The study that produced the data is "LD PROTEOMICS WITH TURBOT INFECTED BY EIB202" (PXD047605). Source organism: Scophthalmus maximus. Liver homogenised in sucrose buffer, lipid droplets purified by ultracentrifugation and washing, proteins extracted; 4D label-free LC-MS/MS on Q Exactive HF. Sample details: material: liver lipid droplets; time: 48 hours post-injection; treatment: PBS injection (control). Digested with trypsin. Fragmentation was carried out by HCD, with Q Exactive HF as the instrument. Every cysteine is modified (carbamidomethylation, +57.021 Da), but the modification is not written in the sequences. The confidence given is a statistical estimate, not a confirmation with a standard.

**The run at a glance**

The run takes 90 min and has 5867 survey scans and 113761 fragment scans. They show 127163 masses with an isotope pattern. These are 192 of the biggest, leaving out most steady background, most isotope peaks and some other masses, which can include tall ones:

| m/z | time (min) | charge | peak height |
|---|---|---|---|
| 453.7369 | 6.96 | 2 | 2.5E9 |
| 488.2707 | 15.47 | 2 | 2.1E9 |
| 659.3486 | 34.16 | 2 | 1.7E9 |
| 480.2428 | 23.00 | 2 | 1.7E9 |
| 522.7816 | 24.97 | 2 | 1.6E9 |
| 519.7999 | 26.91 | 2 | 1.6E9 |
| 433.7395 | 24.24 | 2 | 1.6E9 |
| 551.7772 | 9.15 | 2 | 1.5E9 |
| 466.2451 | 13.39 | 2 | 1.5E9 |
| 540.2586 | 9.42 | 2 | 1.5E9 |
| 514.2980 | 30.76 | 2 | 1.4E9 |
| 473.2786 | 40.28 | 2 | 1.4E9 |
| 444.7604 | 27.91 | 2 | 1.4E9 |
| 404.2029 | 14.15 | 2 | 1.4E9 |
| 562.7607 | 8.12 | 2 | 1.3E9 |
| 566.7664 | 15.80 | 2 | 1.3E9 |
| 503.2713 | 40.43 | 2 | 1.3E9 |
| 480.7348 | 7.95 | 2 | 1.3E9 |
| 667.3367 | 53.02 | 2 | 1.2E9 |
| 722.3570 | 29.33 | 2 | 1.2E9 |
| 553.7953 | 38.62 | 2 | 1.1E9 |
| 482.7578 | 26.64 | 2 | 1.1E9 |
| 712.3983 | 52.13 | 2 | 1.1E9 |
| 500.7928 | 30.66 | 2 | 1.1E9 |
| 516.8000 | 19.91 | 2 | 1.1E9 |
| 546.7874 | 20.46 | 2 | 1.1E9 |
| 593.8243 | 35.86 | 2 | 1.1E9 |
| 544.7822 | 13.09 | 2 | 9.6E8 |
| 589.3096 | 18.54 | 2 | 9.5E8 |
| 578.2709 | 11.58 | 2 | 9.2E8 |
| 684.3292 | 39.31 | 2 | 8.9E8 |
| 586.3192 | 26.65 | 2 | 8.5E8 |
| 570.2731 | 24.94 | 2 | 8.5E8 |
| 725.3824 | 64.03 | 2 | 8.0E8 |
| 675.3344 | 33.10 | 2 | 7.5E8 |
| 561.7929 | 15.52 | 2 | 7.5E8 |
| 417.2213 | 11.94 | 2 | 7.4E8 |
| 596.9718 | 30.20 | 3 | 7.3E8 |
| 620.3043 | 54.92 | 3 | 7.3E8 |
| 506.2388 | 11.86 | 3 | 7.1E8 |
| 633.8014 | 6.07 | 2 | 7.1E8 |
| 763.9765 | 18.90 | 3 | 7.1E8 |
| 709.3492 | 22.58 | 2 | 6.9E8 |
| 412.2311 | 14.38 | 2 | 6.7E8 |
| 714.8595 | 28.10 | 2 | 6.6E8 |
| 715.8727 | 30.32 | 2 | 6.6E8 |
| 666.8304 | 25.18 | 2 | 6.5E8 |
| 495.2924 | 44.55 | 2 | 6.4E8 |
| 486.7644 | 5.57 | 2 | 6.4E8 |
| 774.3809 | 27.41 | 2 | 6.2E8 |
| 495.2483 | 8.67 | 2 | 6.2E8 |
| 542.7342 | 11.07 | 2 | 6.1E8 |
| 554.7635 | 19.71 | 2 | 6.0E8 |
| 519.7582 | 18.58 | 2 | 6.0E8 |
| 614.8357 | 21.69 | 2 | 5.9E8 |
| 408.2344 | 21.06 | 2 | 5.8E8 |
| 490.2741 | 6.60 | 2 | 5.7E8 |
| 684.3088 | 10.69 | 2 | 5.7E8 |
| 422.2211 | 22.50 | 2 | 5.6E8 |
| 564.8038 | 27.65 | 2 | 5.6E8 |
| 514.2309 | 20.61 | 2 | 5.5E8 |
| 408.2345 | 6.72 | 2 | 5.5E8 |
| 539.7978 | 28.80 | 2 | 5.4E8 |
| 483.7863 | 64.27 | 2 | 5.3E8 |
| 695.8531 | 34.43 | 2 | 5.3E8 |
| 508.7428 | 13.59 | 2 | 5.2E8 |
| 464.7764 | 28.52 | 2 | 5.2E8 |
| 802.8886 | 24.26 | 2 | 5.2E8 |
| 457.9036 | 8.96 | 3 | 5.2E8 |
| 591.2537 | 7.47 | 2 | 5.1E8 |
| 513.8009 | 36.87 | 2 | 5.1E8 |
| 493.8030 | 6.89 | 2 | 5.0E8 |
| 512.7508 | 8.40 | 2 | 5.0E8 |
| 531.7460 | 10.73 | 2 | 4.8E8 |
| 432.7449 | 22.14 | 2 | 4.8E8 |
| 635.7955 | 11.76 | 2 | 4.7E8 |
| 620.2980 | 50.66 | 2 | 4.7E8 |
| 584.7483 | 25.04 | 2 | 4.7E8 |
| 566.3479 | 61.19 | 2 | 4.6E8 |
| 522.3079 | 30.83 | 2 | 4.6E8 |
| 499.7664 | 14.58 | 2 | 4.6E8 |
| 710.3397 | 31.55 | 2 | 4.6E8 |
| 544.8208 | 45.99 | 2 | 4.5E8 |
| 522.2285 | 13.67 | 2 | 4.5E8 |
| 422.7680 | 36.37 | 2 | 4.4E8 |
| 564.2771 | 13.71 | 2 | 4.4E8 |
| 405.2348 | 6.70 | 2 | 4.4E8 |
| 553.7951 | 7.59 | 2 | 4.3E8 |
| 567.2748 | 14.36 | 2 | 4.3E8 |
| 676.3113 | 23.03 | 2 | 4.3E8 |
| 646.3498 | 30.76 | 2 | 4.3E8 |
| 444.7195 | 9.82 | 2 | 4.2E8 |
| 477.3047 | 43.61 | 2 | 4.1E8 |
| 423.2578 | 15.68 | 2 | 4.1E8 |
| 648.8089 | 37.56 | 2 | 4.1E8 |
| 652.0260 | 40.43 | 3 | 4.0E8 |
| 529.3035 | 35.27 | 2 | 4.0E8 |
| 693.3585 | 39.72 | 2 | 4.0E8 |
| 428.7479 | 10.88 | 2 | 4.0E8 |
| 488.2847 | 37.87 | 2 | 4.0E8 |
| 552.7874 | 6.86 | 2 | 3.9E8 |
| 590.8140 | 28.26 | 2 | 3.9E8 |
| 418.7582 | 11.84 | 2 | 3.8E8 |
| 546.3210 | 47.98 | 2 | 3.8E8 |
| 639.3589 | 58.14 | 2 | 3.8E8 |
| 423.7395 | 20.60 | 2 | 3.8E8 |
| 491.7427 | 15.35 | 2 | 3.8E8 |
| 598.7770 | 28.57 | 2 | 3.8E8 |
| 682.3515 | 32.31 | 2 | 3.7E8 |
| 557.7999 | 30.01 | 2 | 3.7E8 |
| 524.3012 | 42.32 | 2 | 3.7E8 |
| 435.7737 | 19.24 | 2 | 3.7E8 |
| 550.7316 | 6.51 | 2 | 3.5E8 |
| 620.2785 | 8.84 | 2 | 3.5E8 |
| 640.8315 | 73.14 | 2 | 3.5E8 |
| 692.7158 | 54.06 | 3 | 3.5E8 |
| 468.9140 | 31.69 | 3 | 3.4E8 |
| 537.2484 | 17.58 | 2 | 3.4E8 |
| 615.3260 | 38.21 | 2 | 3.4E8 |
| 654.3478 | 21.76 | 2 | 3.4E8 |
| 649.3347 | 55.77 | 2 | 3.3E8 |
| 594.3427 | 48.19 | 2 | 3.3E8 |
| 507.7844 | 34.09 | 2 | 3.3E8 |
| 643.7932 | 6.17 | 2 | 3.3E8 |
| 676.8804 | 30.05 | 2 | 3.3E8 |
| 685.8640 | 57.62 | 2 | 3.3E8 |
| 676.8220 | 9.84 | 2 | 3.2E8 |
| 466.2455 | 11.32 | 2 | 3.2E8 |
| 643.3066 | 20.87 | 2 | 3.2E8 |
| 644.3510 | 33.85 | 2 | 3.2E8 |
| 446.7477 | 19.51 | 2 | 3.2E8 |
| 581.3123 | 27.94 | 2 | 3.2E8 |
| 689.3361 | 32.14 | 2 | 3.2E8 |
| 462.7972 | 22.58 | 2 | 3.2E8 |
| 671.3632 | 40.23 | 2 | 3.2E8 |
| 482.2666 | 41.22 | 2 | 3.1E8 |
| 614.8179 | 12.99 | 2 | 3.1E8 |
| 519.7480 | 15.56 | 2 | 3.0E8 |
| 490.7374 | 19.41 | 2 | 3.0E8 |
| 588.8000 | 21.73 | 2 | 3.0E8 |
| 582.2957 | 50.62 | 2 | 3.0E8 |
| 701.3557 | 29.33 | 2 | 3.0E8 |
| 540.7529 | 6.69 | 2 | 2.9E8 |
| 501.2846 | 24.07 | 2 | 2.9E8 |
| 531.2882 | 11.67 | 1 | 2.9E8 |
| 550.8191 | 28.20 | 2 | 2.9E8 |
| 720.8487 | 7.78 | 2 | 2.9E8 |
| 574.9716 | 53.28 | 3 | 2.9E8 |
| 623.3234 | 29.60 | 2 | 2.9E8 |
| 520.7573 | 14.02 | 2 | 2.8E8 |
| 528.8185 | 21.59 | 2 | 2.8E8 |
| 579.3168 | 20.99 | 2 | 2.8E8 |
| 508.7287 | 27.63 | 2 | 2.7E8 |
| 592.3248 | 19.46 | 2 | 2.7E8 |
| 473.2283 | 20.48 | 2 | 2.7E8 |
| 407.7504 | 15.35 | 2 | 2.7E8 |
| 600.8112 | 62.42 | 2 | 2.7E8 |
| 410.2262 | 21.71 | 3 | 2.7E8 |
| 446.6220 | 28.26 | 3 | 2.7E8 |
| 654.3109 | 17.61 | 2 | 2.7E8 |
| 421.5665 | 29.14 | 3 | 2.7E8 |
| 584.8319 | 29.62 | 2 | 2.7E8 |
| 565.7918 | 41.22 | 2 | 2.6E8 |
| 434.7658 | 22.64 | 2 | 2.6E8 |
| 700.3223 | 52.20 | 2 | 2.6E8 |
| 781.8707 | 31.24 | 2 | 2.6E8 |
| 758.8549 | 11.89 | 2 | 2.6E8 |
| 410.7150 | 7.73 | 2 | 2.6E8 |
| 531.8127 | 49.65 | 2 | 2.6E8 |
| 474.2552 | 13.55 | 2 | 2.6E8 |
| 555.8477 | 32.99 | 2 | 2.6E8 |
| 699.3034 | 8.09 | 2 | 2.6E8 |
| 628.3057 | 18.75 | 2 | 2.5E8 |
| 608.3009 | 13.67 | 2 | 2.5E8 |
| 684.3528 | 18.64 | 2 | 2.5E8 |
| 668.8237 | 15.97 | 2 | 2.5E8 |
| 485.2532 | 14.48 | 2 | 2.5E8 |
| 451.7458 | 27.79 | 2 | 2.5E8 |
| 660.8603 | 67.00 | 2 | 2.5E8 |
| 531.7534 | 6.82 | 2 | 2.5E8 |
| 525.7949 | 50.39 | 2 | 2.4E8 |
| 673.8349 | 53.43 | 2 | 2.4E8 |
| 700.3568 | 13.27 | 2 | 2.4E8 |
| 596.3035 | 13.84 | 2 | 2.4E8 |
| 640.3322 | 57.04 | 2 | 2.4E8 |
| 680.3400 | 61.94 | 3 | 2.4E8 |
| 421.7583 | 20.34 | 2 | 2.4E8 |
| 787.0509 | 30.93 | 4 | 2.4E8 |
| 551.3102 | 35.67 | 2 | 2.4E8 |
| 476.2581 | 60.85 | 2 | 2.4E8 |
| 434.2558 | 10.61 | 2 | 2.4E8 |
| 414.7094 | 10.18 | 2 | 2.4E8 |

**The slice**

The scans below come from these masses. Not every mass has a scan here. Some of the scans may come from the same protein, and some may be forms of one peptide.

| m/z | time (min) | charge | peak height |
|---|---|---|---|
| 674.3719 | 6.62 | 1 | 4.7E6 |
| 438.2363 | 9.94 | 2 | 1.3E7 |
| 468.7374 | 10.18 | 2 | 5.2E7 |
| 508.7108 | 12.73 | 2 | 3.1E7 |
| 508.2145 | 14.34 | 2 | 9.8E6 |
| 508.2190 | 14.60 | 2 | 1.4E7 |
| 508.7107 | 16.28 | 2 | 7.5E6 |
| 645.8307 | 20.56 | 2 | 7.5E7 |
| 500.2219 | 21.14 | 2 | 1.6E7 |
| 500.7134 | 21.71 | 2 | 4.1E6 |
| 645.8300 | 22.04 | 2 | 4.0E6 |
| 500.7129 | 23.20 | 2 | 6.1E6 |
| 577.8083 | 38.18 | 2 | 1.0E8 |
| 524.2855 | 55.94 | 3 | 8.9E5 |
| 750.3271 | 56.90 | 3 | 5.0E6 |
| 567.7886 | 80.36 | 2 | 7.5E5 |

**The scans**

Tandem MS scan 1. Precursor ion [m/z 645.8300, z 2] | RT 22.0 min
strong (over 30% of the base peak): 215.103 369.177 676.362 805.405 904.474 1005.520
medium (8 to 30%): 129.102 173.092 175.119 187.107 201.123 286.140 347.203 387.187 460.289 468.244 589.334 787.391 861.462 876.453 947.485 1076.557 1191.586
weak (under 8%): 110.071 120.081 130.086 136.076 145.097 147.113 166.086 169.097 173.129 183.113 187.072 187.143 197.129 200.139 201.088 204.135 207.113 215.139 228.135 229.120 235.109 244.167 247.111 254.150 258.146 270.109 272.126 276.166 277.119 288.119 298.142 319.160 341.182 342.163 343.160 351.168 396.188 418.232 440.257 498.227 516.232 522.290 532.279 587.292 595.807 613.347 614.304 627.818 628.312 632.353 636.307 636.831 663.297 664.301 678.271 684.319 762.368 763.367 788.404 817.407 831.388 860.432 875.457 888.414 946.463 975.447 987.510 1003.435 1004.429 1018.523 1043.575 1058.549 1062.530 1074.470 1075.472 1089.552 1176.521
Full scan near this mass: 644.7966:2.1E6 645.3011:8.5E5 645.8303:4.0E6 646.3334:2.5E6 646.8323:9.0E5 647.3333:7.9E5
Assigned peaks: {"175.119": "y(1) +R", "276.166": "y(2) +T", "347.203": "y(3) +A", "460.289": "y(4) +I", "589.334": "y(5) +E", "676.362": "y(6) +S", "805.405": "y(7) +E", "904.474": "y(8) +V", "1005.520": "y(9) +T", "1076.557": "y(10) +A", "1191.586": "y(11) +D", "215.103": "b(2) +VD", "286.140": "b(3) +A", "387.187": "b(4) +T", "787.391": "y(7)-H2O", "987.510": "y(9)-H2O", "1058.549": "y(10)-H2O", "587.292": "y(11)-H2O^2", "369.177": "b(4)-H2O", "468.244": "b(5)-H2O", "684.319": "b(7)-H2O", "187.107": "a(2)", "258.146": "a(3)", "636.831": "precursor-H2O^2", "145.097": "internal AT-CO", "173.092": "internal AT", "173.129": "internal TV-CO", "183.113": "internal TV-H2O", "187.072": "internal DA", "201.123": "internal TV", "229.120": "internal VE", "270.109": "internal DAT-H2O", "288.119": "internal DAT"}
Best hit: VDATVESEIATR [very strong]
Source protein: Protein disulfide-isomerase (pdia4, A0A8D3BK19)

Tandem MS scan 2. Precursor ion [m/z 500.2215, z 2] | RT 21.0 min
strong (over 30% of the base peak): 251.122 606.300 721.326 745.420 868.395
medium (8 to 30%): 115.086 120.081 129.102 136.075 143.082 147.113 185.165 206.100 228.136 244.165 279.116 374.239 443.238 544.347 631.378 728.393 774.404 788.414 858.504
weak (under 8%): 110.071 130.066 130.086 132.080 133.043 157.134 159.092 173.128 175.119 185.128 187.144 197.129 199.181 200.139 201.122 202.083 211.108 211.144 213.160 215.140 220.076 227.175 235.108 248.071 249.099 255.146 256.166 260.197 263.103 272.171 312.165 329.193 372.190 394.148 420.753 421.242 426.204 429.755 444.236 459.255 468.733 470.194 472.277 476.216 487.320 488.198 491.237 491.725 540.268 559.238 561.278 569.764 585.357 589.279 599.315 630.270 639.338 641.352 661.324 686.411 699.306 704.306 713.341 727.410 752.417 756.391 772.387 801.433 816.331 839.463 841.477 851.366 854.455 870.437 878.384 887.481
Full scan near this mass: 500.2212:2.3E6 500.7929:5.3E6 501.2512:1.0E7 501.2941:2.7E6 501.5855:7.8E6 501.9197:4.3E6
Assigned peaks: {"175.119": "y(1) +R", "272.171": "y(2) +P", "329.193": "y(3) +G", "443.238": "y(4) +N", "606.300": "y(5) +Y", "721.326": "y(6) +D", "868.395": "y(7) +F", "279.116": "b(2) +MF", "394.148": "b(3) +D", "255.146": "y(2)-NH3", "312.165": "y(3)-NH3", "589.279": "y(5)-NH3", "704.306": "y(6)-NH3", "851.366": "y(7)-NH3", "251.122": "a(2)", "235.108": "internal FD-CO", "263.103": "internal FD", "120.081": "immonium F", "136.075": "immonium Y"}
Best hit: MFDYNGPR [very strong]
Source protein: Protein disulfide-isomerase (pdia4, A0A8D3BK19)
Probable second peptide in the scan: AAINSGINLK (2+, m/z 500.79): b(2) 143.082, y(1) 147.113, b(3) 256.166, y(2) 260.197, y(3) 374.239, y(4) 487.320, y(5) 544.347, y(6) 631.378, y(7) 745.420, y(8) 858.504

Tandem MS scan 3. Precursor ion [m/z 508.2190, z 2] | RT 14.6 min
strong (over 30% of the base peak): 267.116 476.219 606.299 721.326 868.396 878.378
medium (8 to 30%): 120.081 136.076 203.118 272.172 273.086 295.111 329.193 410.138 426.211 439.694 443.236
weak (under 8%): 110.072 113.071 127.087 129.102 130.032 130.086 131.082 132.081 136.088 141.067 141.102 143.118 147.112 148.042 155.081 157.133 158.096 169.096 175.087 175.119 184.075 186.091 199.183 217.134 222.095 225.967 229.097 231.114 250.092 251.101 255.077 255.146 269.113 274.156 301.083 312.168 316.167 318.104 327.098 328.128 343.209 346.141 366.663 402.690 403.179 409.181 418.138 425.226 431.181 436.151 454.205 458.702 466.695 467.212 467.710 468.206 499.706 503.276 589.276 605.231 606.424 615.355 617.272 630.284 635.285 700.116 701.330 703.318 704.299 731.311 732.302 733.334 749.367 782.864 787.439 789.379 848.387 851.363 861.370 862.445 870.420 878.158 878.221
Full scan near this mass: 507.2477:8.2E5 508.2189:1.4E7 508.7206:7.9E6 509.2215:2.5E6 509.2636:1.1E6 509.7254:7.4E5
Relative to scan 2, the neutral mass is about 16.00 Da heavier. Shared peaks include that scan's y(1), y(2), y(3), y(4), y(5), y(6) and y(7). Moved by the same mass: that scan's b(2) to 295.111, b(3) to 410.138.
Assigned peaks: {"175.119": "y(1) +R", "272.172": "y(2) +P", "329.193": "y(3) +G", "443.236": "y(4) +N", "606.299": "y(5) +Y", "721.326": "y(6) +D", "868.396": "y(7) +F", "295.111": "b(2) +M(+15.99)F", "410.138": "b(3) +D", "255.146": "y(2)-NH3", "312.168": "y(3)-NH3", "425.226": "y(4)-H2O", "426.211": "y(4)-NH3", "589.276": "y(5)-NH3", "703.318": "y(6)-H2O", "704.299": "y(6)-NH3", "851.363": "y(7)-NH3", "231.114": "b(2)-CH4SO", "346.141": "b(3)-CH4SO", "267.116": "a(2)", "476.219": "precursor-CH4SO^2", "499.706": "precursor-NH3^2", "127.087": "internal GP-CO", "155.081": "internal GP", "120.081": "immonium F", "136.076": "immonium Y"}
Best hit: M(+15.99)FDYNGPR [very strong]
Source protein: Protein disulfide-isomerase (pdia4, A0A8D3BK19)

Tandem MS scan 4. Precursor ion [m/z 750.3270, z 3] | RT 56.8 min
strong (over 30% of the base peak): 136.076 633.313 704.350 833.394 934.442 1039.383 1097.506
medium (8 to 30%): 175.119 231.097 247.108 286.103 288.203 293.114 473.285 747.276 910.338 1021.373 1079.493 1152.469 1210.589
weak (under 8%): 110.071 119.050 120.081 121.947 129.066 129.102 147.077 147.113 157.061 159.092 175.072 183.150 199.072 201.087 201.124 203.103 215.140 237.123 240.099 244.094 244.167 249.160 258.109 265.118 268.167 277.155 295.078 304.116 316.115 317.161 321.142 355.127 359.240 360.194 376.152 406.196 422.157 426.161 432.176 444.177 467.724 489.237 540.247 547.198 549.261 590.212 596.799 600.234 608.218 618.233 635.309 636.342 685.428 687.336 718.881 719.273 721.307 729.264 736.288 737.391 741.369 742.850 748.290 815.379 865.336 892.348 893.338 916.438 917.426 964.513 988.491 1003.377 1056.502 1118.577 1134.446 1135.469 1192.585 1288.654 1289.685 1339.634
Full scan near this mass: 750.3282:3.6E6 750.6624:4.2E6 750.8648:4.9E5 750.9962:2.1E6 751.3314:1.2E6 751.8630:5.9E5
Assigned peaks: {"175.119": "y(1) +R", "288.203": "y(2) +L", "359.240": "y(3) +A", "473.285": "y(4) +N", "633.313": "y(5) +C", "317.161": "y(5)^2", "704.350": "y(6) +A", "833.394": "y(7) +E", "934.442": "y(8) +T", "467.724": "y(8)^2", "1097.506": "y(9) +Y", "549.261": "y(9)^2", "1210.589": "y(10) +I", "1339.634": "y(11) +E", "175.072": "b(2) +SS", "304.116": "b(3) +E", "432.176": "b(4) +Q", "547.198": "b(5) +D", "618.233": "b(6) +A", "747.276": "b(7) +E", "910.338": "b(8) +Y", "1039.383": "b(9) +E", "1152.469": "b(10) +I", "815.379": "y(7)-H2O", "916.438": "y(8)-H2O", "1079.493": "y(9)-H2O", "540.247": "y(9)-H2O^2", "1192.585": "y(10)-H2O", "596.799": "y(10)-H2O^2", "742.850": "y(12)-H2O^2", "157.061": "b(2)-H2O", "286.103": "b(3)-H2O", "729.264": "b(7)-H2O", "1021.373": "b(9)-H2O", "147.077": "a(2)", "201.087": "internal AE", "203.103": "internal TE-CO", "231.097": "internal TE", "237.123": "internal YT-CO", "240.099": "internal EQ-H2O", "244.094": "internal QD", "247.108": "internal YT-H2O", "249.160": "internal IY-CO", "258.109": "internal EQ", "265.118": "internal YT", "277.155": "internal IY", "293.114": "internal EY", "316.115": "internal DAE", "406.196": "internal YEI", "422.157": "internal EYE", "136.076": "immonium Y"}
Best hit: SSEQDAEYEIYTEACNALR [very strong]
Source protein: Protein disulfide-isomerase (pdia4, A0A8D3BK19)

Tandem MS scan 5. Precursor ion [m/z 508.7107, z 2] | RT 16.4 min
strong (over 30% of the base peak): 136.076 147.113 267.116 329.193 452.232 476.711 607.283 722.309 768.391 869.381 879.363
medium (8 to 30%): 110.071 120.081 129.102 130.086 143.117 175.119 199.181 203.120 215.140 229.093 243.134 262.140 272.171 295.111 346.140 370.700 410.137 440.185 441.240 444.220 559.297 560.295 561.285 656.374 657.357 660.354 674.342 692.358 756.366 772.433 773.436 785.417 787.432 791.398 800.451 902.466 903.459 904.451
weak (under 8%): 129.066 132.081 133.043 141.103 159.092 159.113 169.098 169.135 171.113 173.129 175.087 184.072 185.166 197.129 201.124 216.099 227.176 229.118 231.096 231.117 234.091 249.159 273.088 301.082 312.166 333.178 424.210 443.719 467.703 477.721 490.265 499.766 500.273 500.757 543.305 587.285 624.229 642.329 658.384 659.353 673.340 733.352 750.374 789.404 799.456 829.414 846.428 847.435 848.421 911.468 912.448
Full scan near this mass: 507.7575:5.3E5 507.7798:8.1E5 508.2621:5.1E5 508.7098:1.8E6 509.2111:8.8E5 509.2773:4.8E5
Against scan 3, the neutral mass is about 0.98 Da heavier. Shared peaks include scan 3's b(2), b(3), y(1), y(2) and y(3). Shifted by that mass: scan 3's y(4) to 444.220, y(5) to 607.283, y(6) to 722.309, y(7) to 869.381.
Assigned peaks: {"175.119": "y(1) +R", "272.171": "y(2) +P", "329.193": "y(3) +G", "444.220": "y(4) +N(+0.98)", "607.283": "y(5) +Y", "722.309": "y(6) +D", "869.381": "y(7) +F", "295.111": "b(2) +M(+15.99)F", "410.137": "b(3) +D", "312.166": "y(3)-NH3", "346.140": "b(3)-CH4SO", "624.229": "b(5)-CH4SO", "267.116": "a(2)", "476.711": "precursor-CH4SO^2", "120.081": "immonium F", "136.076": "immonium Y"}
Best hit: M(+15.99)FDYN(+0.98)GPR [very strong]
Source protein: Protein disulfide-isomerase (pdia4, A0A8D3BK19)

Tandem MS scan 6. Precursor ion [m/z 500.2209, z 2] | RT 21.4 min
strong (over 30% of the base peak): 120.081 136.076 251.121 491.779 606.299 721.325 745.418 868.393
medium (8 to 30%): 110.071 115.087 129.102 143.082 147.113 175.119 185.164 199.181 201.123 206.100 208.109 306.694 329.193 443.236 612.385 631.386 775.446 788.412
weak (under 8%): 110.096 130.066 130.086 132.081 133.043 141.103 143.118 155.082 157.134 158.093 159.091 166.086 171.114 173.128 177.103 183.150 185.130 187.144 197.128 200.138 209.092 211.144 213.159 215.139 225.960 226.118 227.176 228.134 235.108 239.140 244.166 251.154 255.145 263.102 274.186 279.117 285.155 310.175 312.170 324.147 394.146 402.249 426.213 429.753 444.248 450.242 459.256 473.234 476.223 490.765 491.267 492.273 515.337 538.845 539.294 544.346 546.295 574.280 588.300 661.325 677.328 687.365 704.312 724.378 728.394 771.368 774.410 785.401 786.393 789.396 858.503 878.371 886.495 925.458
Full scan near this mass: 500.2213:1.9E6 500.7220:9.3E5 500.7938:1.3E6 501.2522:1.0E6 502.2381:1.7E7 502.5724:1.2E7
The same precursor as scan 2 and at about the same time. Recurring here: that scan's b(2), b(3), y(1), y(3), y(4), y(5), y(6) and y(7).
Assigned peaks: {"175.119": "y(1) +R", "329.193": "y(3) +GP", "443.236": "y(4) +N", "606.299": "y(5) +Y", "721.325": "y(6) +D", "868.393": "y(7) +F", "279.117": "b(2) +MF", "394.146": "b(3) +D", "158.093": "y(1)-NH3", "255.145": "y(2)-NH3", "312.170": "y(3)-NH3", "426.213": "y(4)-NH3", "251.121": "a(2)", "155.082": "internal GP", "235.108": "internal FD-CO", "263.102": "internal FD", "120.081": "immonium F", "136.076": "immonium Y"}
Best hit: MFDYNGPR [very strong]
Source protein: Protein disulfide-isomerase (pdia4, A0A8D3BK19)

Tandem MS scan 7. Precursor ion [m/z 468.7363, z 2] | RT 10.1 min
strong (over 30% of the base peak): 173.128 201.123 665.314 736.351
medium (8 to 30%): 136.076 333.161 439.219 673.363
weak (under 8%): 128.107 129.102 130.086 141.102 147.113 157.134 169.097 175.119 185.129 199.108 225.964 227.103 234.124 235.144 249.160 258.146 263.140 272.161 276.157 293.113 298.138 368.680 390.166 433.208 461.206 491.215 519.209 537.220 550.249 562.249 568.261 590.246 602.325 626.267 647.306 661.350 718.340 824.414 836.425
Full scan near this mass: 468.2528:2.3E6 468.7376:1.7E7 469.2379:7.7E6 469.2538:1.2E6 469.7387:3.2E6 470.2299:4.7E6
Assigned peaks: {"147.113": "y(1) +K", "276.157": "y(2) +E", "439.219": "y(3) +Y", "568.261": "y(4) +E", "665.314": "y(5) +P", "333.161": "y(5)^2", "736.351": "y(6) +A", "368.680": "y(6)^2", "201.123": "b(2) +SL", "272.161": "b(3) +A", "129.102": "y(1)-H2O", "130.086": "y(1)-NH3", "258.146": "y(2)-H2O", "550.249": "y(4)-H2O", "647.306": "y(5)-H2O", "718.340": "y(6)-H2O", "173.128": "a(2)", "141.102": "internal AP-CO", "157.134": "internal LA-CO", "169.097": "internal AP", "185.129": "internal LA", "199.108": "internal PE-CO", "227.103": "internal PE", "293.113": "internal EY", "298.138": "internal APE", "390.166": "internal PEY", "461.206": "internal APEY", "519.209": "internal PEYE", "136.076": "immonium Y"}
Best hit: SLAPEYEK [very strong]
Source protein: Protein disulfide-isomerase (pdia4, A0A8D3BK19)

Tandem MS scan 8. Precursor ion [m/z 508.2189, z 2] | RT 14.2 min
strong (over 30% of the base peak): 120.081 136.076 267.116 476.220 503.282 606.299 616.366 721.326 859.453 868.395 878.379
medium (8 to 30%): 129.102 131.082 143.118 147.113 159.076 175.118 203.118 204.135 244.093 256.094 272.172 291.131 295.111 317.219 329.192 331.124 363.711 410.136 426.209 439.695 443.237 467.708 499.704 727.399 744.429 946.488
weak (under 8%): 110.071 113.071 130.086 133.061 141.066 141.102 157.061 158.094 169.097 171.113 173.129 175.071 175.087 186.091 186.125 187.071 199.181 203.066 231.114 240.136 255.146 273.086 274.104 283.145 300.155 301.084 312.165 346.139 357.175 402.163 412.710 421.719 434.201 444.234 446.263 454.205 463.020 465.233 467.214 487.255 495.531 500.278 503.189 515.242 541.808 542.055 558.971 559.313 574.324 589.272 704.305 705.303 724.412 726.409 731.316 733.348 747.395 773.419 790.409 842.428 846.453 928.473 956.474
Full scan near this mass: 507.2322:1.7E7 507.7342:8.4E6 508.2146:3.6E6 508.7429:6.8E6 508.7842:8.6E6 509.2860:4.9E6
The same precursor as scan 3 and at about the same time. Shared peaks include that scan's b(3), y(1), y(2), y(3), y(4), y(5), y(6) and y(7).
Assigned peaks: {"175.118": "y(1) +R", "272.172": "y(2) +P", "329.192": "y(3) +G", "443.237": "y(4) +N", "606.299": "y(5) +Y", "721.326": "y(6) +D", "868.395": "y(7) +F", "295.111": "b(2) +M(+15.99)F", "410.136": "b(3) +D", "158.094": "y(1)-NH3", "255.146": "y(2)-NH3", "312.165": "y(3)-NH3", "426.209": "y(4)-NH3", "589.272": "y(5)-NH3", "704.305": "y(6)-NH3", "231.114": "b(2)-CH4SO", "346.139": "b(3)-CH4SO", "267.116": "a(2)", "476.220": "precursor-CH4SO^2", "499.704": "precursor-NH3^2", "120.081": "immonium F", "136.076": "immonium Y"}
Best hit: M(+15.99)FDYNGPR [very strong]
Source protein: Protein disulfide-isomerase (pdia4, A0A8D3BK19)

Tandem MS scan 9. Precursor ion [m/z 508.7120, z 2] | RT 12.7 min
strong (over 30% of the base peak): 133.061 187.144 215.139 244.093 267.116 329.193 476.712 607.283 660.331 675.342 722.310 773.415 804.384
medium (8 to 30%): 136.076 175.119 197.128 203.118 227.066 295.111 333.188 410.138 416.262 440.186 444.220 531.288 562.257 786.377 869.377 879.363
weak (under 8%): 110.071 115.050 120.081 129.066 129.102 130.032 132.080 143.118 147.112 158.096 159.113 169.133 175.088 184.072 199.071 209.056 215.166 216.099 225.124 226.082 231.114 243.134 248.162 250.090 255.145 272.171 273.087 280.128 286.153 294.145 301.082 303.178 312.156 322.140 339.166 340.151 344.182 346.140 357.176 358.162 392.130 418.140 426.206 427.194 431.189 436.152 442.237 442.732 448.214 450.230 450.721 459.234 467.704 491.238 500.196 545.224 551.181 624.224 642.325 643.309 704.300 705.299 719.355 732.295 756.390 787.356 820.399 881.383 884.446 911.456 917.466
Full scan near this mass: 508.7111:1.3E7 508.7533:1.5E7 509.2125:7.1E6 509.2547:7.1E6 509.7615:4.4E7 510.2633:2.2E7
Same precursor as scan 5, but 4 min earlier. Recurring here: scan 5's b(3), y(1), y(2), y(3), y(4), y(5), y(6) and y(7).
Assigned peaks: {"175.119": "y(1) +R", "272.171": "y(2) +P", "329.193": "y(3) +G", "444.220": "y(4) +N(+0.98)", "607.283": "y(5) +Y", "722.310": "y(6) +D", "869.377": "y(7) +F", "295.111": "b(2) +M(+15.99)F", "410.138": "b(3) +D", "255.145": "y(2)-NH3", "426.206": "y(4)-H2O", "427.194": "y(4)-NH3", "704.300": "y(6)-H2O", "231.114": "b(2)-CH4SO", "346.140": "b(3)-CH4SO", "392.130": "b(3)-H2O", "267.116": "a(2)", "476.712": "precursor-CH4SO^2", "500.196": "precursor-NH3^2", "120.081": "immonium F", "136.076": "immonium Y"}
Best hit: M(+15.99)FDYN(+0.98)GPR [very strong]
Source protein: Protein disulfide-isomerase (pdia4, A0A8D3BK19)

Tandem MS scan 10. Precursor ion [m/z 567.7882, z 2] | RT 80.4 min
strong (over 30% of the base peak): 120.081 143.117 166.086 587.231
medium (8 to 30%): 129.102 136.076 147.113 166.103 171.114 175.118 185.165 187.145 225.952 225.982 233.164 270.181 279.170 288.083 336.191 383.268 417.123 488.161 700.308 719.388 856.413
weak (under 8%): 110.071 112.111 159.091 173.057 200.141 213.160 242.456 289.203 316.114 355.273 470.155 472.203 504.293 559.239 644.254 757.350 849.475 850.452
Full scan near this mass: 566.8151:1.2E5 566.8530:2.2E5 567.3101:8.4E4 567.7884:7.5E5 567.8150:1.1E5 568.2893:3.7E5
Assigned peaks: {"166.086": "y(1) +F", "279.170": "y(2) +L", "336.191": "y(3) +G", "173.057": "b(2) +DG", "288.083": "b(3) +D", "417.123": "b(4) +E", "488.161": "b(5) +A", "587.231": "b(6) +V", "700.308": "b(7) +I", "856.413": "b(9) +VG", "470.155": "b(5)-H2O", "559.239": "a(6)", "143.117": "internal AV-CO", "171.114": "internal AV", "185.165": "internal VI-CO", "213.160": "internal VI", "270.181": "internal IVG", "316.114": "internal DEA", "383.268": "internal AVIV", "120.081": "immonium F"}
Best hit: DGDEAVIVGLF [very strong]
Source protein: Protein disulfide-isomerase (pdia4, A0A8D3BK19)

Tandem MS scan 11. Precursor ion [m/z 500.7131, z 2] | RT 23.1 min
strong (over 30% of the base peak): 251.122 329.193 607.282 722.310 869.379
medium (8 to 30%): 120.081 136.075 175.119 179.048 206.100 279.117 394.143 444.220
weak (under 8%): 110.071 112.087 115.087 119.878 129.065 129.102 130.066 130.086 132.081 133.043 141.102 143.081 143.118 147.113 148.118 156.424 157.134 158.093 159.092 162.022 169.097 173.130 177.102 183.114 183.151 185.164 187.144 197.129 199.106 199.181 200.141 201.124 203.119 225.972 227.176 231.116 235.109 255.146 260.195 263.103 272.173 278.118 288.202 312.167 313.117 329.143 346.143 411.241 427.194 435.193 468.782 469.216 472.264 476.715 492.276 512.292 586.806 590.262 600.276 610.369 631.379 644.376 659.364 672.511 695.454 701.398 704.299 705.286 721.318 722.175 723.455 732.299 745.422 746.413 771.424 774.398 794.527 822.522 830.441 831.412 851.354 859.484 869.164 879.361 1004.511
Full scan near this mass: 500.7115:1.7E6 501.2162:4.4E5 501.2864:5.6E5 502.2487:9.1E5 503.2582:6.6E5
Against scan 2, this peptide measures about 0.98 Da heavier. Recurring here: that scan's b(2), b(3), y(1), y(2) and y(3). Moved by the same mass: scan 2's y(4) to 444.220, y(5) to 607.282, y(6) to 722.310, y(7) to 869.379.
Assigned peaks: {"175.119": "y(1) +R", "272.173": "y(2) +P", "329.193": "y(3) +G", "444.220": "y(4) +N(+0.98)", "607.282": "y(5) +Y", "722.310": "y(6) +D", "869.379": "y(7) +F", "435.193": "y(7)^2", "279.117": "b(2) +MF", "394.143": "b(3) +D", "158.093": "y(1)-NH3", "255.146": "y(2)-NH3", "312.167": "y(3)-NH3", "427.194": "y(4)-NH3", "590.262": "y(5)-NH3", "704.299": "y(6)-H2O", "705.286": "y(6)-NH3", "251.122": "a(2)", "235.109": "internal FD-CO", "263.103": "internal FD", "112.087": "immonium R-NH3", "120.081": "immonium F", "136.075": "immonium Y"}
Best hit: MFDYN(+0.98)GPR [very strong]
Source protein: Protein disulfide-isomerase (pdia4, A0A8D3BK19)

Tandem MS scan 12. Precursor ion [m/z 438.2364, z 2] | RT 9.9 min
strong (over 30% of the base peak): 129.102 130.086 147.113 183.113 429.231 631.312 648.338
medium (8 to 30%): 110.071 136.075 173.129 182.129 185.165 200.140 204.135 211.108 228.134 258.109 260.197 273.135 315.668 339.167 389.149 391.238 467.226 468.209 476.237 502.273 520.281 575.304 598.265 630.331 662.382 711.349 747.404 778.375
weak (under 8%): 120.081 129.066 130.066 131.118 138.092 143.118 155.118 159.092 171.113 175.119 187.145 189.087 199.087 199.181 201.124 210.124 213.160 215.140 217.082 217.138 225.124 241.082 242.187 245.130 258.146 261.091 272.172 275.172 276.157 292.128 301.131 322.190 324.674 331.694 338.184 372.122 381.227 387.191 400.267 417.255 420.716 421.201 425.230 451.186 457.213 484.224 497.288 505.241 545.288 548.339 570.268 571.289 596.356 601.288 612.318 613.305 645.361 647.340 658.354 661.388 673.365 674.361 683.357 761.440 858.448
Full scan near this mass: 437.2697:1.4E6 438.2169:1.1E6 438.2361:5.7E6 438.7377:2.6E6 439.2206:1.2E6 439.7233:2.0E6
Assigned peaks: {"147.113": "y(1) +K", "260.197": "y(2) +I", "391.238": "y(3) +M", "520.281": "y(4) +E", "648.338": "y(5) +Q", "324.674": "y(5)^2", "747.404": "y(6) +V", "228.134": "b(2) +QV", "129.102": "y(1)-H2O", "130.086": "y(1)-NH3", "242.187": "y(2)-H2O", "502.273": "y(4)-H2O", "630.331": "y(5)-H2O", "631.312": "y(5)-NH3", "315.668": "y(5)-H2O^2", "210.124": "b(2)-H2O", "211.108": "b(2)-NH3", "338.184": "b(3)-H2O", "339.167": "b(3)-NH3", "467.226": "b(4)-H2O", "468.209": "b(4)-NH3", "598.265": "b(5)-H2O", "711.349": "b(6)-H2O", "200.140": "a(2)", "429.231": "precursor-H2O^2", "217.138": "internal MI-CO", "245.130": "internal MI", "258.109": "internal QE", "261.091": "internal EM", "389.149": "internal QEM"}
Best hit: QVQEMIK [very strong]
Source protein: Protein disulfide-isomerase (pdia4, A0A8D3BK19)

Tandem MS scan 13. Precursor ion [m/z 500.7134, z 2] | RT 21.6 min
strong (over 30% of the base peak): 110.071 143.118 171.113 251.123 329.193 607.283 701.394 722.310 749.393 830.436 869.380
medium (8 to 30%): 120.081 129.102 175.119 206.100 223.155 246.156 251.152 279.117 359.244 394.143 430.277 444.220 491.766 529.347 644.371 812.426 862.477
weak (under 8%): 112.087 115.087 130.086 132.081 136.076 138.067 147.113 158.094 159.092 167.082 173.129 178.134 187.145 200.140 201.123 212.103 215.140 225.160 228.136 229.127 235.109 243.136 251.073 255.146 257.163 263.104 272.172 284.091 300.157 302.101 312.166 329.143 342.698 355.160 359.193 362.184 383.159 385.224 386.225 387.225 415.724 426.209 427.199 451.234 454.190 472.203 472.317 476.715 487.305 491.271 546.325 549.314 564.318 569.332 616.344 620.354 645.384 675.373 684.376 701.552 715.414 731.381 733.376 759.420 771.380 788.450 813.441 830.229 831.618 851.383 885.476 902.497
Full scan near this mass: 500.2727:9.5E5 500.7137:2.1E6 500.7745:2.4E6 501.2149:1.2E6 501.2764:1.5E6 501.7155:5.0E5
The same precursor as scan 11. Shared peaks include scan 11's b(3), y(1), y(2), y(3), y(4), y(5), y(6) and y(7).
Assigned peaks: {"175.119": "y(1) +R", "272.172": "y(2) +P", "329.193": "y(3) +G", "444.220": "y(4) +N(+0.98)", "607.283": "y(5) +Y", "722.310": "y(6) +D", "869.380": "y(7) +F", "279.117": "b(2) +MF", "394.143": "b(3) +D", "158.094": "y(1)-NH3", "255.146": "y(2)-NH3", "312.166": "y(3)-NH3", "426.209": "y(4)-H2O", "251.123": "a(2)", "112.087": "immonium R-NH3", "120.081": "immonium F", "136.076": "immonium Y"}
Best hit: MFDYN(+0.98)GPR [very strong]
Source protein: Protein disulfide-isomerase (pdia4, A0A8D3BK19)

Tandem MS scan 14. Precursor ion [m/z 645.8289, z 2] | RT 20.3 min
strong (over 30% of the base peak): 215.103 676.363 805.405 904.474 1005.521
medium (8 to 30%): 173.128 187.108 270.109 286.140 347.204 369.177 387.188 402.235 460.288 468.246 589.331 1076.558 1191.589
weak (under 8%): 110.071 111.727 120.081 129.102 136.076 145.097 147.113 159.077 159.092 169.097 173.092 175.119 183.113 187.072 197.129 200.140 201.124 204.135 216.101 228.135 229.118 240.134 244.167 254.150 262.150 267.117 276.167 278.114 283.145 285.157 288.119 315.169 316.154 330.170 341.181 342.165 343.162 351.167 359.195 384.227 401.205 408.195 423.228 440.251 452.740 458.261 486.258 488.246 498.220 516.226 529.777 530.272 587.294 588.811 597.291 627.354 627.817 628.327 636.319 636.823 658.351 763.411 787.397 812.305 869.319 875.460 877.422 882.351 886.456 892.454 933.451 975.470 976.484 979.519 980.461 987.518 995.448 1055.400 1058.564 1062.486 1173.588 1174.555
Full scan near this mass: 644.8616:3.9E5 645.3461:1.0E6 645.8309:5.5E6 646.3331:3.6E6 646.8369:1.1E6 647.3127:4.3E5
The same precursor as scan 1, but 2 min earlier. The peaks in common include that scan's y(4), y(5), y(6), y(7), y(8), y(9), y(10) and y(11).
Assigned peaks: {"175.119": "y(1) +R", "276.167": "y(2) +T", "347.204": "y(3) +A", "460.288": "y(4) +I", "589.331": "y(5) +E", "676.363": "y(6) +S", "805.405": "y(7) +E", "904.474": "y(8) +V", "452.740": "y(8)^2", "1005.521": "y(9) +T", "1076.558": "y(10) +A", "1191.589": "y(11) +D", "215.103": "b(2) +VD", "286.140": "b(3) +A", "387.188": "b(4) +T", "486.258": "b(5) +V", "658.351": "y(6)-H2O", "330.170": "y(6)-NH3^2", "787.397": "y(7)-H2O", "886.456": "y(8)-H2O", "987.518": "y(9)-H2O", "529.777": "y(10)-H2O^2", "530.272": "y(10)-NH3^2", "1174.555": "y(11)-NH3", "587.294": "y(11)-H2O^2", "369.177": "b(4)-H2O", "468.246": "b(5)-H2O", "597.291": "b(6)-H2O", "187.108": "a(2)", "359.195": "a(4)", "458.261": "a(5)", "636.823": "precursor-H2O^2", "145.097": "internal AT-CO", "159.077": "internal DA-CO", "173.092": "internal AT", "173.128": "internal TV-CO", "183.113": "internal TV-H2O", "187.072": "internal DA", "201.124": "internal TV", "229.118": "internal VE", "270.109": "internal DAT-H2O", "288.119": "internal DAT", "401.205": "internal ATVE"}
Best hit: VDATVESEIATR [very strong]
Source protein: Protein disulfide-isomerase (pdia4, A0A8D3BK19)
Probable second peptide in the scan: LGNIEFKPESR (2+, m/z 645.34): y(2) 262.150, b(3) 285.157, y(4) 488.246, y(6) 763.411, y(7) 892.454

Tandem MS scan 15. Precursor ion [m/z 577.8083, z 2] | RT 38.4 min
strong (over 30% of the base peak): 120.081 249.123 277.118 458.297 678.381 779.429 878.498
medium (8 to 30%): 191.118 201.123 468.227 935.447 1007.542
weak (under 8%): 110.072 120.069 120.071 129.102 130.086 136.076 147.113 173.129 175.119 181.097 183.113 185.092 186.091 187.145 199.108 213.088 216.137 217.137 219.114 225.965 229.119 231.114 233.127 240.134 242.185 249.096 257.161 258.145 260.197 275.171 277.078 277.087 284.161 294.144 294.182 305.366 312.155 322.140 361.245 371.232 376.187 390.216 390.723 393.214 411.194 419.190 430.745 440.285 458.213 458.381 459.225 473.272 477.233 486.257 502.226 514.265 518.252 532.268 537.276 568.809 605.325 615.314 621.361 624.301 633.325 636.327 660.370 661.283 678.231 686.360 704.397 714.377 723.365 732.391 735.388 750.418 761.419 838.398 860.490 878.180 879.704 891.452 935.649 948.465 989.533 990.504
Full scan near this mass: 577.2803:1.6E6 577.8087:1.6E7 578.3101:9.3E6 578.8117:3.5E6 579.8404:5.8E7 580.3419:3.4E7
Assigned peaks: {"147.113": "y(1) +K", "260.197": "y(2) +L", "361.245": "y(3) +T", "458.297": "y(4) +P", "621.361": "y(5) +Y", "678.381": "y(6) +G", "779.429": "y(7) +T", "390.216": "y(7)^2", "878.498": "y(8) +V", "1007.542": "y(9) +E", "277.118": "b(2) +FE", "376.187": "b(3) +V", "477.233": "b(4) +T", "129.102": "y(1)-H2O", "130.086": "y(1)-NH3", "242.185": "y(2)-H2O", "440.285": "y(4)-H2O", "660.370": "y(6)-H2O", "761.419": "y(7)-H2O", "860.490": "y(8)-H2O", "430.745": "y(8)-H2O^2", "989.533": "y(9)-H2O", "459.225": "b(4)-H2O", "249.123": "a(2)", "173.129": "internal VT-CO", "181.097": "internal PT-H2O", "183.113": "internal VT-H2O", "199.108": "internal PT", "201.123": "internal VT", "229.119": "internal EV", "240.134": "internal VTG-H2O", "258.145": "internal VTG", "322.140": "internal TGY", "419.190": "internal TGYP", "120.081": "immonium F", "136.076": "immonium Y"}
Best hit: FEVTGYPTLK [very strong]
Source protein: Protein disulfide-isomerase (pdia4, A0A8D3BK19)

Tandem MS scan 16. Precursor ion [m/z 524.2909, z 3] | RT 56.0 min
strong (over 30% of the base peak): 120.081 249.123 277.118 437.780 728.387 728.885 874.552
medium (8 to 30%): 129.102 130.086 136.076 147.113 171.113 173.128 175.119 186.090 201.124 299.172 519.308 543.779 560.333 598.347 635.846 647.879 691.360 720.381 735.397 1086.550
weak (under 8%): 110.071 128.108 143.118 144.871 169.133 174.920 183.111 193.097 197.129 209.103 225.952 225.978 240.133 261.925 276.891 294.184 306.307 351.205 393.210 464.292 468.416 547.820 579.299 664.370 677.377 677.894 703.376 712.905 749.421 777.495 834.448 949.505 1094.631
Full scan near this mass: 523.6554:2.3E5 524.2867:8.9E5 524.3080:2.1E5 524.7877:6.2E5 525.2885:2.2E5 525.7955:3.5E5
Compared with scan 15, the neutral mass is about 416.25 Da heavier. Shared peaks include scan 15's b(2). Moved by the same mass, divided by the ion's charge: that scan's y(3) to 777.495 (y(6) here), y(4) to 874.552 (y(7) here), y(6) to 1094.631 (y(9) here), y(7)^2 to 598.347 (y(10)^2 here).
Assigned peaks: {"175.119": "y(1) +R", "777.495": "y(6)", "874.552": "y(7) +P", "437.780": "y(7)^2", "519.308": "y(8)^2 +Y", "1094.631": "y(9) +G", "547.820": "y(9)^2", "598.347": "y(10)^2 +T", "647.879": "y(11)^2 +V", "277.118": "b(2) +FE", "249.123": "a(2)", "173.128": "internal VT-CO", "183.111": "internal VT-H2O", "201.124": "internal VT", "120.081": "immonium F", "136.076": "immonium Y"}
Best hit: FEVTGYPTLKIFR [very strong]
Source protein: Protein disulfide-isomerase (pdia4, A0A8D3BK19)
Probable second peptide in the scan: LGQLAHDVAAELGFK (3+, m/z 523.62): y(1) 147.113, b(2) 171.113, b(3) 299.172, y(3) 351.205, y(6) 664.370, b(8) 834.448, y(10) 1086.550

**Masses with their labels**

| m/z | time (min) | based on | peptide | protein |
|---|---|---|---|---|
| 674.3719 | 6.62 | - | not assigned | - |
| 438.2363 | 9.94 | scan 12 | QVQEMIK | pdia4 |
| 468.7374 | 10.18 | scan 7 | SLAPEYEK | pdia4 |
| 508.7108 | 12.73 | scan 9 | M(+15.99)FDYN(+0.98)GPR | pdia4 |
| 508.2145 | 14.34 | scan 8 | M(+15.99)FDYNGPR | pdia4 |
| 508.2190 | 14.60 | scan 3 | M(+15.99)FDYNGPR | pdia4 |
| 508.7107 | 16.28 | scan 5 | M(+15.99)FDYN(+0.98)GPR | pdia4 |
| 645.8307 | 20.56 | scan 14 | VDATVESEIATR | pdia4 |
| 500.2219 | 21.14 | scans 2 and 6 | MFDYNGPR | pdia4 |
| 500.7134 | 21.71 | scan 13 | MFDYN(+0.98)GPR | pdia4 |
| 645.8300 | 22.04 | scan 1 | VDATVESEIATR | pdia4 |
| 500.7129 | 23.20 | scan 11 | MFDYN(+0.98)GPR | pdia4 |
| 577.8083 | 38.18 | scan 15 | FEVTGYPTLK | pdia4 |
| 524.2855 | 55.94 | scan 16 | FEVTGYPTLKIFR | pdia4 |
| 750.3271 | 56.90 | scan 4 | SSEQDAEYEIYTEACNALR | pdia4 |
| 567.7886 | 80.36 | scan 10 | DGDEAVIVGLF | pdia4 |

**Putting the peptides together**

- Scans 1, 2, 3, 4, 5, 6, 7, 8, 9, 10, 11, 12, 13, 14, 15 and 16: 8 peptides of Protein disulfide-isomerase (pdia4, A0A8D3BK19). These scans cover residues 266-273, 290-314, 318-325 and 350-386 of its 700 residues.